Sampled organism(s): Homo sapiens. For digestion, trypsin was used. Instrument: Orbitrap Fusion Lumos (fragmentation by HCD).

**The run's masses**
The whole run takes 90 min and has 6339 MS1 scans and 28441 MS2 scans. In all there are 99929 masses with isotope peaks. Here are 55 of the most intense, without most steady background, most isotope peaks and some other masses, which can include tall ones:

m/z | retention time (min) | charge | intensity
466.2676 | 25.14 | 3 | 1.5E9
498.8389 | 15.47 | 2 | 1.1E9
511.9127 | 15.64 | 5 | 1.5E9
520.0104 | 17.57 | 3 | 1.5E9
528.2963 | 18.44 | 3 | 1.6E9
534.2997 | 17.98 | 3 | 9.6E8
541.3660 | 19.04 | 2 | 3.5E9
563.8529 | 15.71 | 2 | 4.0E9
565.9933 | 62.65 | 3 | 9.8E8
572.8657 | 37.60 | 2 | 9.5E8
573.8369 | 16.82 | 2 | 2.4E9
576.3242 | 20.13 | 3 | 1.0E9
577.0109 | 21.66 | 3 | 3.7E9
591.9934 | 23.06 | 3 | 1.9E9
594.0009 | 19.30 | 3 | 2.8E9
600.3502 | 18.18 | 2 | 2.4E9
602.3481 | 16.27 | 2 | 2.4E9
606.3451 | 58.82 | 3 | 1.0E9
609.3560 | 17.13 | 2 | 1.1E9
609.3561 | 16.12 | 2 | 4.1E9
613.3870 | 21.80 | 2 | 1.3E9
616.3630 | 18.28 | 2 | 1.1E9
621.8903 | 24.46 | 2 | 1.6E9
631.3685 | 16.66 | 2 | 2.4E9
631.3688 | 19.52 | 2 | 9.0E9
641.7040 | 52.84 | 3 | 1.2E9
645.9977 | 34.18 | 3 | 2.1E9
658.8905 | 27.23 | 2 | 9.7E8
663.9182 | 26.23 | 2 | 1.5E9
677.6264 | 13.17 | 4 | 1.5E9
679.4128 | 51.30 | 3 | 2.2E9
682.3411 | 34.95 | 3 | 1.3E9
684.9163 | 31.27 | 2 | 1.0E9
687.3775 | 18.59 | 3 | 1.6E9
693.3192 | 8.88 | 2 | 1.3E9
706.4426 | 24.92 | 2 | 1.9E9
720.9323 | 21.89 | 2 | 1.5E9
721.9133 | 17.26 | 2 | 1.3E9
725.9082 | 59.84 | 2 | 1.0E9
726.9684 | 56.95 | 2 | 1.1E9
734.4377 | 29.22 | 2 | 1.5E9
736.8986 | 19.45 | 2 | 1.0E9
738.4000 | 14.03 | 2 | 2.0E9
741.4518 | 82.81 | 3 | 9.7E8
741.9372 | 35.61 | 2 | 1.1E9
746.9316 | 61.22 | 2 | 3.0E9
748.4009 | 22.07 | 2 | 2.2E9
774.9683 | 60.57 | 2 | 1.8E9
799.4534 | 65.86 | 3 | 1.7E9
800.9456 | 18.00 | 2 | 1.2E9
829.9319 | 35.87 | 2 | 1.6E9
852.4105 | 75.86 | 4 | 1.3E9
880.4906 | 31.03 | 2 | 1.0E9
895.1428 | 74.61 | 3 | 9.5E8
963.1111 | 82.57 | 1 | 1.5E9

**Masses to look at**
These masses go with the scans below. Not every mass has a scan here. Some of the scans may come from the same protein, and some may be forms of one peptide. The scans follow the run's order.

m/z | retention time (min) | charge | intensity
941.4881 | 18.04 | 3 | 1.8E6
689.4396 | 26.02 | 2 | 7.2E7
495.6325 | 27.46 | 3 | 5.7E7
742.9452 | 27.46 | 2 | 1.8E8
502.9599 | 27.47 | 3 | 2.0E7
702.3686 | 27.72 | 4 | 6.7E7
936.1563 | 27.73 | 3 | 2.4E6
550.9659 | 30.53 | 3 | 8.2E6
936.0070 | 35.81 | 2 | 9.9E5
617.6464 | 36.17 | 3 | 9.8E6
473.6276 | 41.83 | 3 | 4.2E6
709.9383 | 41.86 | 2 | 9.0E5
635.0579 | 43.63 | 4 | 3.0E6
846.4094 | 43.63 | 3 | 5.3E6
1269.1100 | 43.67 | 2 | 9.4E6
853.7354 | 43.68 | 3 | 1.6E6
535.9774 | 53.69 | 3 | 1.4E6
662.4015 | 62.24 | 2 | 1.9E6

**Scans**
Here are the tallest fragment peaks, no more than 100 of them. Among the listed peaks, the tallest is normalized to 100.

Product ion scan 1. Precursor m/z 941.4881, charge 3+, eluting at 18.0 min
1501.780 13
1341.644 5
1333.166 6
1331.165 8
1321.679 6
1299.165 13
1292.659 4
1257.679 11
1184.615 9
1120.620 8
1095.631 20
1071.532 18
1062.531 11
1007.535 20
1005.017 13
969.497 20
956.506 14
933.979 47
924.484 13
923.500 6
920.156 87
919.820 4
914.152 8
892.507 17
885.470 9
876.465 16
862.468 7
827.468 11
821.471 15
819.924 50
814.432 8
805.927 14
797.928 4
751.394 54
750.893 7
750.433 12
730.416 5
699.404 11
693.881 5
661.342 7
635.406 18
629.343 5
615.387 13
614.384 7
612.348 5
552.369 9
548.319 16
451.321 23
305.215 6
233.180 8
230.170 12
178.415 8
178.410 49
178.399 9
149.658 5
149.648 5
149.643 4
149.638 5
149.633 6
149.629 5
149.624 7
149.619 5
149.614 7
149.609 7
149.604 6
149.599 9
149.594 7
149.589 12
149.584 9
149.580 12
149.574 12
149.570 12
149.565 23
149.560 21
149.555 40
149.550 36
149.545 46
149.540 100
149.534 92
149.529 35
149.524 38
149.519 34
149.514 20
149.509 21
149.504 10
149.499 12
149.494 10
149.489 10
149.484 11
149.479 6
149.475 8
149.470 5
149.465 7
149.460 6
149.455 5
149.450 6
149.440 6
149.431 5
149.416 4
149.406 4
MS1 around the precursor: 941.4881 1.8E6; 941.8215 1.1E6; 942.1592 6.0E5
Explained peaks: 451.321 y1; 552.369 y2; 699.404 y3; 814.432 y4; 885.470 y5; 956.506 y6; 1071.532 y7; 1184.615 y8; 1321.679 y9; 661.342 y9 2+; 1095.631 b4; 548.319 b4 2+; 612.348 b5 2+; 693.881 b6 2+; 1501.780 b7; 751.394 b7 2+; 819.924 b8 2+; 876.465 b9 2+; 933.979 b10 2+; 969.497 b11 2+; 1005.017 b12 2+; 1062.531 b13 2+; 635.406 y3-CH4SO; 750.433 y4-CH4SO; 821.471 y5-CH4SO; 892.507 y6-CH4SO; 1007.535 y7-CH4SO; 1120.620 y8-CH4SO; 1257.679 y9-CH4SO; 629.343 y9-CH4SO 2+; 920.156 precursor-CH4SO 3+; 305.215 cleaved tag
Matches:
  (tmtpro)-NK(tmtpro)EDQYDHLDAADM(ox)TK(tmtpro) (0.99)

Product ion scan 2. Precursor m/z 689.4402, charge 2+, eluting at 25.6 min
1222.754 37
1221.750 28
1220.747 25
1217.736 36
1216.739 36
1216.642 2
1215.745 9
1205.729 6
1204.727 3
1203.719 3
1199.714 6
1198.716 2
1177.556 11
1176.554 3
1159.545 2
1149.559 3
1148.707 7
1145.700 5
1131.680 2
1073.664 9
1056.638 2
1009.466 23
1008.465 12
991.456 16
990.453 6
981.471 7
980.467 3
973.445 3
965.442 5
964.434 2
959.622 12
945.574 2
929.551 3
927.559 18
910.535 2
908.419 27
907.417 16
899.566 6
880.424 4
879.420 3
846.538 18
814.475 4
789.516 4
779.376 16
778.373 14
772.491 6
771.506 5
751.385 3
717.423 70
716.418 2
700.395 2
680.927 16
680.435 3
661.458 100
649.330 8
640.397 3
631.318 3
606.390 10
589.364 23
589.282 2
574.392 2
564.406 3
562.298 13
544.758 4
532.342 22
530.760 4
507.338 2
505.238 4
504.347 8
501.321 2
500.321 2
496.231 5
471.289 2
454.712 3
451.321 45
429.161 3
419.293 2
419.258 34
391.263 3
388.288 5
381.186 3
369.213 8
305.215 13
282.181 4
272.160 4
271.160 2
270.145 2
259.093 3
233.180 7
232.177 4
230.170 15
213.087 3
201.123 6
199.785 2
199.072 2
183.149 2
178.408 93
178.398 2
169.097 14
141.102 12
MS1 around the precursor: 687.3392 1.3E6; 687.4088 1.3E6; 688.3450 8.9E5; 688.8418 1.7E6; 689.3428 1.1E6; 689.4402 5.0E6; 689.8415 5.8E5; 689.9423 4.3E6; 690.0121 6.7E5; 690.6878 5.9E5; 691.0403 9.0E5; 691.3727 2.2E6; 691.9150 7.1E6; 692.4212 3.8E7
Explained peaks: 451.321 y1; 564.406 y2; 661.458 y3; 789.516 y4; 846.538 y5; 959.622 y6; 419.258 b1; 532.342 b2; 589.364 b3; 717.423 b4; 814.475 b5; 927.559 b6; 771.506 y4-H2O; 772.491 y4-NH3; 700.395 b4-NH3; 910.535 b6-NH3; 391.263 a1; 504.347 a2; 899.566 a6; 680.435 precursor-H2O 2+; 680.927 precursor-NH3 2+; 305.215 cleaved tag
Matches:
  (tmtpro)-NLGQPIK(tmtpro) (0.99)

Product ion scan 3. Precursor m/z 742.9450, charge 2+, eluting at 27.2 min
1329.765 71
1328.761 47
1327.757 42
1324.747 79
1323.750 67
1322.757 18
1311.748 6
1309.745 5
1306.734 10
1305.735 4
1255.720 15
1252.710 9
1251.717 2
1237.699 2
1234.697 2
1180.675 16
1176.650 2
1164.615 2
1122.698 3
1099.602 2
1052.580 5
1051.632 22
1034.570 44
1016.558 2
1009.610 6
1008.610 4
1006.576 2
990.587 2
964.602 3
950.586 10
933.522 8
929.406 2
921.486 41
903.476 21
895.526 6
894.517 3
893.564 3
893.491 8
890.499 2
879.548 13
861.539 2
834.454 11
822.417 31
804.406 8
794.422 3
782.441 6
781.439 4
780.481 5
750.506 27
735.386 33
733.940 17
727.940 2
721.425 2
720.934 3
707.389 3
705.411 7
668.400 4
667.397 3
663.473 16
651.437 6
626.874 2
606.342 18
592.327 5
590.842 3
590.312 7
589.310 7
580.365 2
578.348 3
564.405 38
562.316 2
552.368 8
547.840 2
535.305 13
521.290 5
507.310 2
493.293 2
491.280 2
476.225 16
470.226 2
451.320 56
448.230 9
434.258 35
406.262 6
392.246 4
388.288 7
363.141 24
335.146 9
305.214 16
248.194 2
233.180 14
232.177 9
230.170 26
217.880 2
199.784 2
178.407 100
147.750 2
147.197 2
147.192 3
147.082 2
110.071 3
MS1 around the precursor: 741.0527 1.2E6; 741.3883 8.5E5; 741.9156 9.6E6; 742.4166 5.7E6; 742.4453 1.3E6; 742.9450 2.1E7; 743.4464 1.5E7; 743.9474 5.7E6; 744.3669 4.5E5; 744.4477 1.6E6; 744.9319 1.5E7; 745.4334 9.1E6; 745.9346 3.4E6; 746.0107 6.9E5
Explained peaks: 451.320 y1; 564.405 y2; 663.473 y3; 750.506 y4; 879.548 y5; 950.586 y6; 1051.632 y7; 434.258 b1; 535.305 b2; 606.342 b3; 735.386 b4; 822.417 b5; 921.486 b6; 1034.570 b7; 861.539 y5-H2O; 804.406 b5-H2O; 903.476 b6-H2O; 1016.558 b7-H2O; 406.262 a1; 507.310 a2; 578.348 a3; 707.389 a4; 794.422 a5; 893.491 a6; 1006.576 a7; 733.940 precursor-H2O 2+; 305.214 cleaved tag
Matches:
  (tmtpro)-ETAESVLK(tmtpro) (0.99)

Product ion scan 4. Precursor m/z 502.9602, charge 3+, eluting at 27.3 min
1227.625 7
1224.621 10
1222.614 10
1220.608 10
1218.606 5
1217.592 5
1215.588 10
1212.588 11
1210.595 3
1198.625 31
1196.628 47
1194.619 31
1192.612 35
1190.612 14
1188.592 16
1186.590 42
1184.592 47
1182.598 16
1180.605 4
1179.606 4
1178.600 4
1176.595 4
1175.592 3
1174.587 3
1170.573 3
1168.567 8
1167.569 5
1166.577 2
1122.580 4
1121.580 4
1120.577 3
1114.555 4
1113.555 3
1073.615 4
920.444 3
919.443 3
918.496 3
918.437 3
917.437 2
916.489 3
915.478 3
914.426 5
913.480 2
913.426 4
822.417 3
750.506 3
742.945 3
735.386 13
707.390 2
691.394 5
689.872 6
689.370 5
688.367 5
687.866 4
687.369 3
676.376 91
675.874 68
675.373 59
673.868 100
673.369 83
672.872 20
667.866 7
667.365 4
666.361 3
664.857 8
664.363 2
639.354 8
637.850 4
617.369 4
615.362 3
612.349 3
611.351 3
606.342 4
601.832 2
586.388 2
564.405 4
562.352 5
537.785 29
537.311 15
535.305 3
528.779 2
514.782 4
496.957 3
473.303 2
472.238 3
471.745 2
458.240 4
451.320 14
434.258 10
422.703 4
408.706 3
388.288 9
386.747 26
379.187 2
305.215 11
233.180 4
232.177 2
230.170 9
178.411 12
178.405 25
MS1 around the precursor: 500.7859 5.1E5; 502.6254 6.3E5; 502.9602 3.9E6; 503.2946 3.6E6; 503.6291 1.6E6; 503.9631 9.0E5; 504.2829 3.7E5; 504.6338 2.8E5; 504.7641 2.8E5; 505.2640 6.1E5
Explained peaks: none
Matches: unassigned

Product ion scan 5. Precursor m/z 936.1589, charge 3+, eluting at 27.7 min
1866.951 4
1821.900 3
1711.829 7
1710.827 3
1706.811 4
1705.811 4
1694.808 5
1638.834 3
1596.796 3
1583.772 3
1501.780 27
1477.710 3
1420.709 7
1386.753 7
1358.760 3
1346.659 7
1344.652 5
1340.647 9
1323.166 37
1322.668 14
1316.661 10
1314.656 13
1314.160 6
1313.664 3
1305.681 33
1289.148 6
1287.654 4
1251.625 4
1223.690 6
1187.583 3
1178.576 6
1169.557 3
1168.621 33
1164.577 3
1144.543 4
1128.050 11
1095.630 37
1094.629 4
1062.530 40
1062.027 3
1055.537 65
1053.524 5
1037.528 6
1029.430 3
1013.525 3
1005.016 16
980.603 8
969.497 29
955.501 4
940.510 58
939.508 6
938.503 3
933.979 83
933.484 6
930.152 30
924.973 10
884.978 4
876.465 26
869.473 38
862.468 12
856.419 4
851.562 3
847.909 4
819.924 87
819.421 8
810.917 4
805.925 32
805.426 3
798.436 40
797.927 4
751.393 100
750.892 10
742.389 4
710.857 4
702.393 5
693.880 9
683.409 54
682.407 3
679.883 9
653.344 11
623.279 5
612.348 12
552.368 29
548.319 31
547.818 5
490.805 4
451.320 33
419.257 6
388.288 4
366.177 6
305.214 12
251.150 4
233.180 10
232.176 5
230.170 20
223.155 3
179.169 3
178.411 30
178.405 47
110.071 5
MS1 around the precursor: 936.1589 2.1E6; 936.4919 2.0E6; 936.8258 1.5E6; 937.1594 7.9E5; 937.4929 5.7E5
Against scan 1, the neutral mass is about 15.99 Da lighter. Shared peaks include that scan's b8 2+, b9 2+, b10 2+, b11 2+, b12 2+, b13 2+, y1 and y2. Moved by the same mass: that scan's y3 to 683.409, y4 to 798.436, y5 to 869.473, y6 to 940.510, y7 to 1055.537.
Explained peaks: 451.320 y1; 552.368 y2; 683.409 y3; 798.436 y4; 869.473 y5; 940.510 y6; 1055.537 y7; 1168.621 y8; 1305.681 y9; 653.344 y9 2+; 1420.709 y10; 710.857 y10 2+; 1583.772 y11; 1711.829 y12; 856.419 y12 2+; 419.257 b1; 851.562 b2; 980.603 b3; 490.805 b3 2+; 1095.630 b4; 548.319 b4 2+; 1223.690 b5; 612.348 b5 2+; 1386.753 b6; 693.880 b6 2+; 1501.780 b7; 751.393 b7 2+; 1638.834 b8; 819.924 b8 2+; 876.465 b9 2+; 1866.951 b10; 933.979 b10 2+; 969.497 b11 2+; 1005.016 b12 2+; 1062.530 b13 2+; 1128.050 b14 2+; 1178.576 b15 2+; 1037.528 y7-H2O; 1694.808 y12-NH3; 847.909 y12-NH3 2+; 742.389 b7-H2O 2+; 810.917 b8-H2O 2+; 924.973 b10-H2O 2+; 1053.524 b13-H2O 2+; 1358.760 a6; 930.152 precursor-H2O 3+; 223.155 internal-HL-CO; 251.150 internal-HL; 366.177 internal-DHL; 110.071 imm. H; 305.214 cleaved tag
Matches:
  (tmtpro)-NK(tmtpro)EDQYDHLDAADMTK(tmtpro) (0.99)

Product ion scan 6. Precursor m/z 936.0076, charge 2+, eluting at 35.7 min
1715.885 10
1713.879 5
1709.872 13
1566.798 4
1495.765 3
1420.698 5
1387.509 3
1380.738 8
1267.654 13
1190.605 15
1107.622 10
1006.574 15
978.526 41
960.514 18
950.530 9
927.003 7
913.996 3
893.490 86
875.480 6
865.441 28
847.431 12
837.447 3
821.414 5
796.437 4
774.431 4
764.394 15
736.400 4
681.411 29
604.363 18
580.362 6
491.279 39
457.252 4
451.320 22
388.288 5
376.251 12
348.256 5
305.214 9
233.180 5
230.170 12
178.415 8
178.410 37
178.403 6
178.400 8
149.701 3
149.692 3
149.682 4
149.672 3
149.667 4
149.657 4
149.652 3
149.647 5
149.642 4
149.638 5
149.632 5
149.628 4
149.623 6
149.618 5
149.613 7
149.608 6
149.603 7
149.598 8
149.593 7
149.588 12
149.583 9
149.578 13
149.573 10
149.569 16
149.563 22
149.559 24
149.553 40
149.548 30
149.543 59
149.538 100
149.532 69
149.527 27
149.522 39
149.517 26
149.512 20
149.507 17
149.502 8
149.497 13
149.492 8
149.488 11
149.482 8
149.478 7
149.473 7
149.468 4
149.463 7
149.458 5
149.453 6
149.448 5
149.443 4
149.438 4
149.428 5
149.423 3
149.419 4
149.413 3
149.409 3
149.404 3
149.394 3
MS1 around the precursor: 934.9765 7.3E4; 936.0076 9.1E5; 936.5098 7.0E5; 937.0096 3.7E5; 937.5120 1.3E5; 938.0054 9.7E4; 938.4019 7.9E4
Explained peaks: 451.320 y1; 580.362 y2; 681.411 y3; 796.437 y4; 893.490 y5; 1006.574 y6; 1107.622 y7; 1267.654 y8; 1380.738 y9; 1495.765 y10; 376.251 b1; 491.279 b2; 604.363 b3; 764.394 b4; 865.441 b5; 978.526 b6; 1190.605 b8; 1420.698 b10; 875.480 y5-H2O; 847.431 b5-H2O; 960.514 b6-H2O; 348.256 a1; 736.400 a4; 837.447 a5; 950.530 a6; 927.003 precursor-H2O 2+; 305.214 cleaved tag
Matches:
  (tmtpro)-ADIC(cam)TLPDTEK(tmtpro) (0.99)

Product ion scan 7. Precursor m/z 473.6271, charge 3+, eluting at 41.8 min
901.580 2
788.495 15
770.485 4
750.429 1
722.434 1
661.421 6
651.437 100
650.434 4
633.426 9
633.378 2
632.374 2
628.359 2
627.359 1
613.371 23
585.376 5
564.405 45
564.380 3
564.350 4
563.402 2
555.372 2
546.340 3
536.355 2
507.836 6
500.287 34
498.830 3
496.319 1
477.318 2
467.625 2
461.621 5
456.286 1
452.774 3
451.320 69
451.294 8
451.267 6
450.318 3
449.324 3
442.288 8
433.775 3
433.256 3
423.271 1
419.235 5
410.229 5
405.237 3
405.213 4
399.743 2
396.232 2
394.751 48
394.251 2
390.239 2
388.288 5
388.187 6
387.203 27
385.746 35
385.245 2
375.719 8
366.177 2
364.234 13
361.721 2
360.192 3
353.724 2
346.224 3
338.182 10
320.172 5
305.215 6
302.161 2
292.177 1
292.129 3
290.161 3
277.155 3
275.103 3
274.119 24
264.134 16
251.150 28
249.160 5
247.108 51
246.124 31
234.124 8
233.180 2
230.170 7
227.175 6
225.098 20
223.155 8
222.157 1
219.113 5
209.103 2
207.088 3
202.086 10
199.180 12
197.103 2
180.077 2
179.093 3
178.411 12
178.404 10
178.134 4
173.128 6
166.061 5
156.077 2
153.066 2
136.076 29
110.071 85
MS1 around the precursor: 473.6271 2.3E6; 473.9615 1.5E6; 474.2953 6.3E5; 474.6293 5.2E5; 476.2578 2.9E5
Explained peaks: 451.320 y1; 564.405 y2; 651.437 y3; 788.495 y4; 394.751 y4 2+; 901.580 y5; 451.294 y5 2+; 507.836 y6 2+; 564.380 y7 2+; 292.129 b2; 405.213 b3; 633.426 y3-H2O; 770.485 y4-H2O; 385.746 y4-H2O 2+; 442.288 y5-H2O 2+; 498.830 y6-H2O 2+; 555.372 y7-H2O 2+; 274.119 b2-H2O; 275.103 b2-NH3; 387.203 b3-H2O; 388.187 b3-NH3; 500.287 b4-H2O; 613.371 b5-H2O; 750.429 b6-H2O; 375.719 b6-H2O 2+; 419.235 b7-H2O 2+; 264.134 a2; 467.625 precursor-H2O 3+; 197.103 internal-HS-CO; 199.180 internal-LL-CO; 207.088 internal-HS-H2O; 223.155 internal-LH-CO; 225.098 internal-HS; 227.175 internal-LL; 249.160 internal-YL-CO; 251.150 internal-LH; 277.155 internal-YL; 320.172 internal-LHS-H2O; 338.182 internal-LHS; 364.234 internal-LLH; 390.239 internal-YLL; 451.267 internal-LLHS; 477.318 internal-LLLH; 110.071 imm. H; 136.076 imm. Y; 305.215 cleaved tag
Matches:
  QYLLLHSLK(tmtpro) (0.99)

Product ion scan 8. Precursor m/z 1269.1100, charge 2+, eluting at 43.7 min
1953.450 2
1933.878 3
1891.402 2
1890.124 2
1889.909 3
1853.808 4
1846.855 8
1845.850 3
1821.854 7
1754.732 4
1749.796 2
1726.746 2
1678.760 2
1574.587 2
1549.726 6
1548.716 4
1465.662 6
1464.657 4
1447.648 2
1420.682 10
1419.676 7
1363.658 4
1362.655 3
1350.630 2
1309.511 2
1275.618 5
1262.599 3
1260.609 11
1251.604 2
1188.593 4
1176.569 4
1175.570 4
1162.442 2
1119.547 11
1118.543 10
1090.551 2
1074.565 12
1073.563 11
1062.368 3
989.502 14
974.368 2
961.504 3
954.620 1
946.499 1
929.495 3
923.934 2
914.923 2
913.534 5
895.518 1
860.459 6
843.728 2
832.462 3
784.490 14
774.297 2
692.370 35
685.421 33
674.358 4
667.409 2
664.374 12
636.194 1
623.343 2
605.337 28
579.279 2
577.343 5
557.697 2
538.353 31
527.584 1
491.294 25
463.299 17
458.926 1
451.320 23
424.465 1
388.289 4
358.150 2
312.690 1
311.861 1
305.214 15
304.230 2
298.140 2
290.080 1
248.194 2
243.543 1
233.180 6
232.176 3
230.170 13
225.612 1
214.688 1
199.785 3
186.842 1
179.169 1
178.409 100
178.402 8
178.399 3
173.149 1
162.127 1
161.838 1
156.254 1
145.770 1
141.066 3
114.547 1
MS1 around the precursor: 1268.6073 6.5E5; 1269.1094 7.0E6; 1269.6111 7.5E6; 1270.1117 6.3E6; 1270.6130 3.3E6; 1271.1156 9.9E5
Explained peaks: 451.320 y1; 538.353 y2; 685.421 y3; 784.490 y4; 913.534 y5; 1073.563 y6; 1188.593 y7; 1275.618 y8; 1362.655 y9; 1419.676 y10; 1548.716 y11; 1845.850 y14; 491.294 b1; 605.337 b2; 692.370 b3; 860.459 b5; 989.502 b6; 1118.543 b7; 1175.570 b8; 1262.599 b9; 1464.657 b11; 667.409 y3-H2O; 895.518 y5-H2O; 914.923 y14-NH3 2+; 674.358 b3-H2O; 463.299 a1; 577.343 a2; 664.374 a3; 832.462 a5; 961.504 a6; 1090.551 a7; 1260.609 precursor-NH3 2+; 290.080 internal-C(cam)E; 298.140 internal-PAE; 305.214 cleaved tag; 1074.565 y6 13C; 1119.547 b7 13C; 1176.569 b8 13C; 1363.658 y9 13C; 1420.682 y10 13C; 1465.662 b11 13C; 1549.726 y11 13C
Matches:
  (tmtpro)-WNSPAEEGSSDC(cam)EVFSK(tmtpro) (0.99)

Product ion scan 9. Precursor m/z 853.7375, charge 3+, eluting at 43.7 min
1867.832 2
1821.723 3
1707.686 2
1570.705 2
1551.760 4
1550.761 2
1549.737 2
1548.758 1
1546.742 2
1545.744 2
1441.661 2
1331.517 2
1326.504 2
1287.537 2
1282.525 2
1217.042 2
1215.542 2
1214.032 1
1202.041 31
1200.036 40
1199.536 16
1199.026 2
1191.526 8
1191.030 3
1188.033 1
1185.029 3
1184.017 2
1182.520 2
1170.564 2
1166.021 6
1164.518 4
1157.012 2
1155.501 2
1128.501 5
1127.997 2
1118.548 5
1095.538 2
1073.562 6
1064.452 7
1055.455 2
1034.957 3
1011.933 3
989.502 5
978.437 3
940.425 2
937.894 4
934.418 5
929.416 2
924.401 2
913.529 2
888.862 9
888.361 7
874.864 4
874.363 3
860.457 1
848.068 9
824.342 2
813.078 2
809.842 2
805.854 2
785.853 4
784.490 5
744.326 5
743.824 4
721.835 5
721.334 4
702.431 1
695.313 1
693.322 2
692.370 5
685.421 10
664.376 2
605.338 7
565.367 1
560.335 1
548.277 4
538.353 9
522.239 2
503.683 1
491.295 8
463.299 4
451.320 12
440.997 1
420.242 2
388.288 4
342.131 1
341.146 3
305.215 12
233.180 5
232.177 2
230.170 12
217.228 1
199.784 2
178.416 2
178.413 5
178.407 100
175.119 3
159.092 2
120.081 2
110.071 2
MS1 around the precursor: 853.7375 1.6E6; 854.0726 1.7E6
Compared with scan 8, this peptide measures about 21.99 Da heavier. Recurring here: scan 8's b6, b7, y1, y2, y3, y4, y5 and y6. Shifted by that mass: scan 8's y10 to 1441.661, y11 to 1570.705, y14 to 1867.832.
Explained peaks: 451.320 y1; 538.353 y2; 685.421 y3; 784.490 y4; 913.529 y5; 1073.562 y6; 1441.661 y10; 721.334 y10 2+; 1570.705 y11; 785.853 y11 2+; 1867.832 y14; 934.418 y14 2+; 1034.957 y16 2+; 491.295 b1; 605.338 b2; 692.370 b3; 860.457 b5; 989.502 b6; 1118.548 b7; 463.299 a1; 664.376 a3; 848.068 precursor-NH3 3+; 120.081 imm. F; 159.092 imm. W; 305.215 cleaved tag; 721.835 y10 2+ 13C
Matches:
  (tmtpro)-WNSPAEEGSSDC(cam)EVFSK(tmtpro), carrying a sodium ion in place of a proton (+21.982 Da) at an undetermined site (0.90)

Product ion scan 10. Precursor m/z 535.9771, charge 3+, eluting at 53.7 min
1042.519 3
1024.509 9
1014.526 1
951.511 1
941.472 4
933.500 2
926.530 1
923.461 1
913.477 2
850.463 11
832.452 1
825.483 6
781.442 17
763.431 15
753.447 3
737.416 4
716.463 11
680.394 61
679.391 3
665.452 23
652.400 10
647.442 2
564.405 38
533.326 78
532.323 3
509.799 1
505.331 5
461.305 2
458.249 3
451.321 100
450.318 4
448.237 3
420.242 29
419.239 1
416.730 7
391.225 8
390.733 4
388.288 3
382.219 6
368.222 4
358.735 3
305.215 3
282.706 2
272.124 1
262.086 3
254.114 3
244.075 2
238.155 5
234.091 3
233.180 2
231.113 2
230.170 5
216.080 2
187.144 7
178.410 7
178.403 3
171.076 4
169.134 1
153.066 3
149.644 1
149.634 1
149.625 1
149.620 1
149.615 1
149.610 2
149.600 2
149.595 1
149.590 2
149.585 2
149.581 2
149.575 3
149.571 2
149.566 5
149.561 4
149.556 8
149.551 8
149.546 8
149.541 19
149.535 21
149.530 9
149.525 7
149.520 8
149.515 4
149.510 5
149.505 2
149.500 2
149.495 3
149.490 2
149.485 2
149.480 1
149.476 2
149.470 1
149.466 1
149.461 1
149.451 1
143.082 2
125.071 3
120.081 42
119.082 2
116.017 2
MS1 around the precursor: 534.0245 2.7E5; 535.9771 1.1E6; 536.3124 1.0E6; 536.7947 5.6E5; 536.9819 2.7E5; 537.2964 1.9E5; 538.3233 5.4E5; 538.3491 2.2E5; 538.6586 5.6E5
Explained peaks: 451.321 y1; 564.405 y2; 282.706 y2 2+; 665.452 y3; 825.483 y4; 926.530 y5; 420.242 b1; 533.326 b2; 680.394 b3; 781.442 b4; 941.472 b5; 1042.519 b6; 647.442 y3-H2O; 763.431 b4-H2O; 923.461 b5-H2O; 1024.509 b6-H2O; 505.331 a2; 652.400 a3; 753.447 a4; 913.477 a5; 1014.526 a6; 234.091 internal-TC(cam)-CO; 244.075 internal-TC(cam)-H2O; 262.086 internal-TC(cam); 120.081 imm. F; 305.215 cleaved tag
Matches:
  (tmtpro)-DLFTC(cam)TIK(tmtpro) (0.99)

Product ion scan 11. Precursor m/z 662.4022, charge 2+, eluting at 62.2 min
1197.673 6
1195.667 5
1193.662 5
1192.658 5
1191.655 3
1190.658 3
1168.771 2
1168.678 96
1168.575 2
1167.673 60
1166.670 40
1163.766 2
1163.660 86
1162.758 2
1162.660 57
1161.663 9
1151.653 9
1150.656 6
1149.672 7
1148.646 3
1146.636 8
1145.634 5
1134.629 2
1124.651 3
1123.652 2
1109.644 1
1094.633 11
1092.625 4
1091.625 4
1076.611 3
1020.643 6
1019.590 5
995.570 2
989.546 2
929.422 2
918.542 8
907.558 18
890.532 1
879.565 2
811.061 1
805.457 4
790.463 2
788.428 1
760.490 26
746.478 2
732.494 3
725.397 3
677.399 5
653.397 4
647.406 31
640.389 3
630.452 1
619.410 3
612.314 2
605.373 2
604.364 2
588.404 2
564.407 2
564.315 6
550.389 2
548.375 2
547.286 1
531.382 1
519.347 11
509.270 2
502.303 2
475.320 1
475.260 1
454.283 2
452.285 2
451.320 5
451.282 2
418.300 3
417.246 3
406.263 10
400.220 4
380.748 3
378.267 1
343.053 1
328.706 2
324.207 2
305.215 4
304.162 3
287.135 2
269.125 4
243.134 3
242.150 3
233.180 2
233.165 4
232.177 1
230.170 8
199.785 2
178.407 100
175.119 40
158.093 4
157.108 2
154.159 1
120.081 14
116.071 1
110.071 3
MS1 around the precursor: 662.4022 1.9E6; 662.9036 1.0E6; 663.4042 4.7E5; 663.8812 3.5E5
Explained peaks: 175.119 y1; 304.162 y2; 417.246 y3; 564.315 y4; 677.399 y5; 805.457 y6; 918.542 y7; 406.263 b1; 519.347 b2; 647.406 b3; 760.490 b4; 907.558 b5; 1020.643 b6; 157.108 y1-H2O; 158.093 y1-NH3; 287.135 y2-NH3; 400.220 y3-NH3; 547.286 y4-NH3; 788.428 y6-NH3; 890.532 b5-NH3; 378.267 a1; 619.410 a3; 732.494 a4; 879.565 a5; 653.397 precursor-H2O 2+; 502.303 internal-LQIF; 120.081 imm. F; 305.215 cleaved tag
Matches:
  (tmtpro)-TLQIFLER (0.99)

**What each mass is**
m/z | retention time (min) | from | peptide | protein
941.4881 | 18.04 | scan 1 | (tmtpro)-NK(tmtpro)EDQYDHLDAADM(ox)TK(tmtpro) | HSPA4
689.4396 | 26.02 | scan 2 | (tmtpro)-NLGQPIK(tmtpro) | HSPA4
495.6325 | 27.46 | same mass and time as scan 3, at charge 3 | (tmtpro)-ETAESVLK(tmtpro) | HSPA4
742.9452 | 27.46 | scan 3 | (tmtpro)-ETAESVLK(tmtpro) | HSPA4
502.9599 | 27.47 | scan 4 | unknown | -
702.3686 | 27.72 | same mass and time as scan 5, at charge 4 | (tmtpro)-NK(tmtpro)EDQYDHLDAADMTK(tmtpro) | HSPA4
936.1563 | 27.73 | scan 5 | (tmtpro)-NK(tmtpro)EDQYDHLDAADMTK(tmtpro) | HSPA4
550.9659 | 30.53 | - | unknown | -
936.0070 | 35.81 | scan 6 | (tmtpro)-ADIC(cam)TLPDTEK(tmtpro) | ALB of Bos taurus, a contaminant
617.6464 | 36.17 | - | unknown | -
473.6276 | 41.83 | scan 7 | QYLLLHSLK(tmtpro) | CAND1
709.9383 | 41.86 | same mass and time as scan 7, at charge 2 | QYLLLHSLK(tmtpro) | CAND1
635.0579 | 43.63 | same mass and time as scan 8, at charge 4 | (tmtpro)-WNSPAEEGSSDC(cam)EVFSK(tmtpro) | HSPA4
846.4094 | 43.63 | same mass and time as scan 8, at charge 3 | (tmtpro)-WNSPAEEGSSDC(cam)EVFSK(tmtpro) | HSPA4
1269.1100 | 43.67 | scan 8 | (tmtpro)-WNSPAEEGSSDC(cam)EVFSK(tmtpro) | HSPA4
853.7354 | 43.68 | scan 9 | (tmtpro)-WNSPAEEGSSDC(cam)EVFSK(tmtpro) with a sodium ion in place of a proton (+21.982 Da); the site is not settled | HSPA4
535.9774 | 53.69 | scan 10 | (tmtpro)-DLFTC(cam)TIK(tmtpro) | CAND1
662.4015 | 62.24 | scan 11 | (tmtpro)-TLQIFLER | CAND1

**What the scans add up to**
- Scans 1, 2, 3, 5, 8 and 9: 4 peptides of Heat shock 70 kDa protein 4 (HSPA4, P34932). These scans cover residues 127-134, 406-422, 680-686 and 718-733 of its 840 residues.
- Scans 7, 10 and 11: 3 peptides of Cullin-associated NEDD8-dissociated protein 1 (CAND1, Q86VP6). These scans cover residues 567-574, 611-618 and 906-914 of its 1230 residues.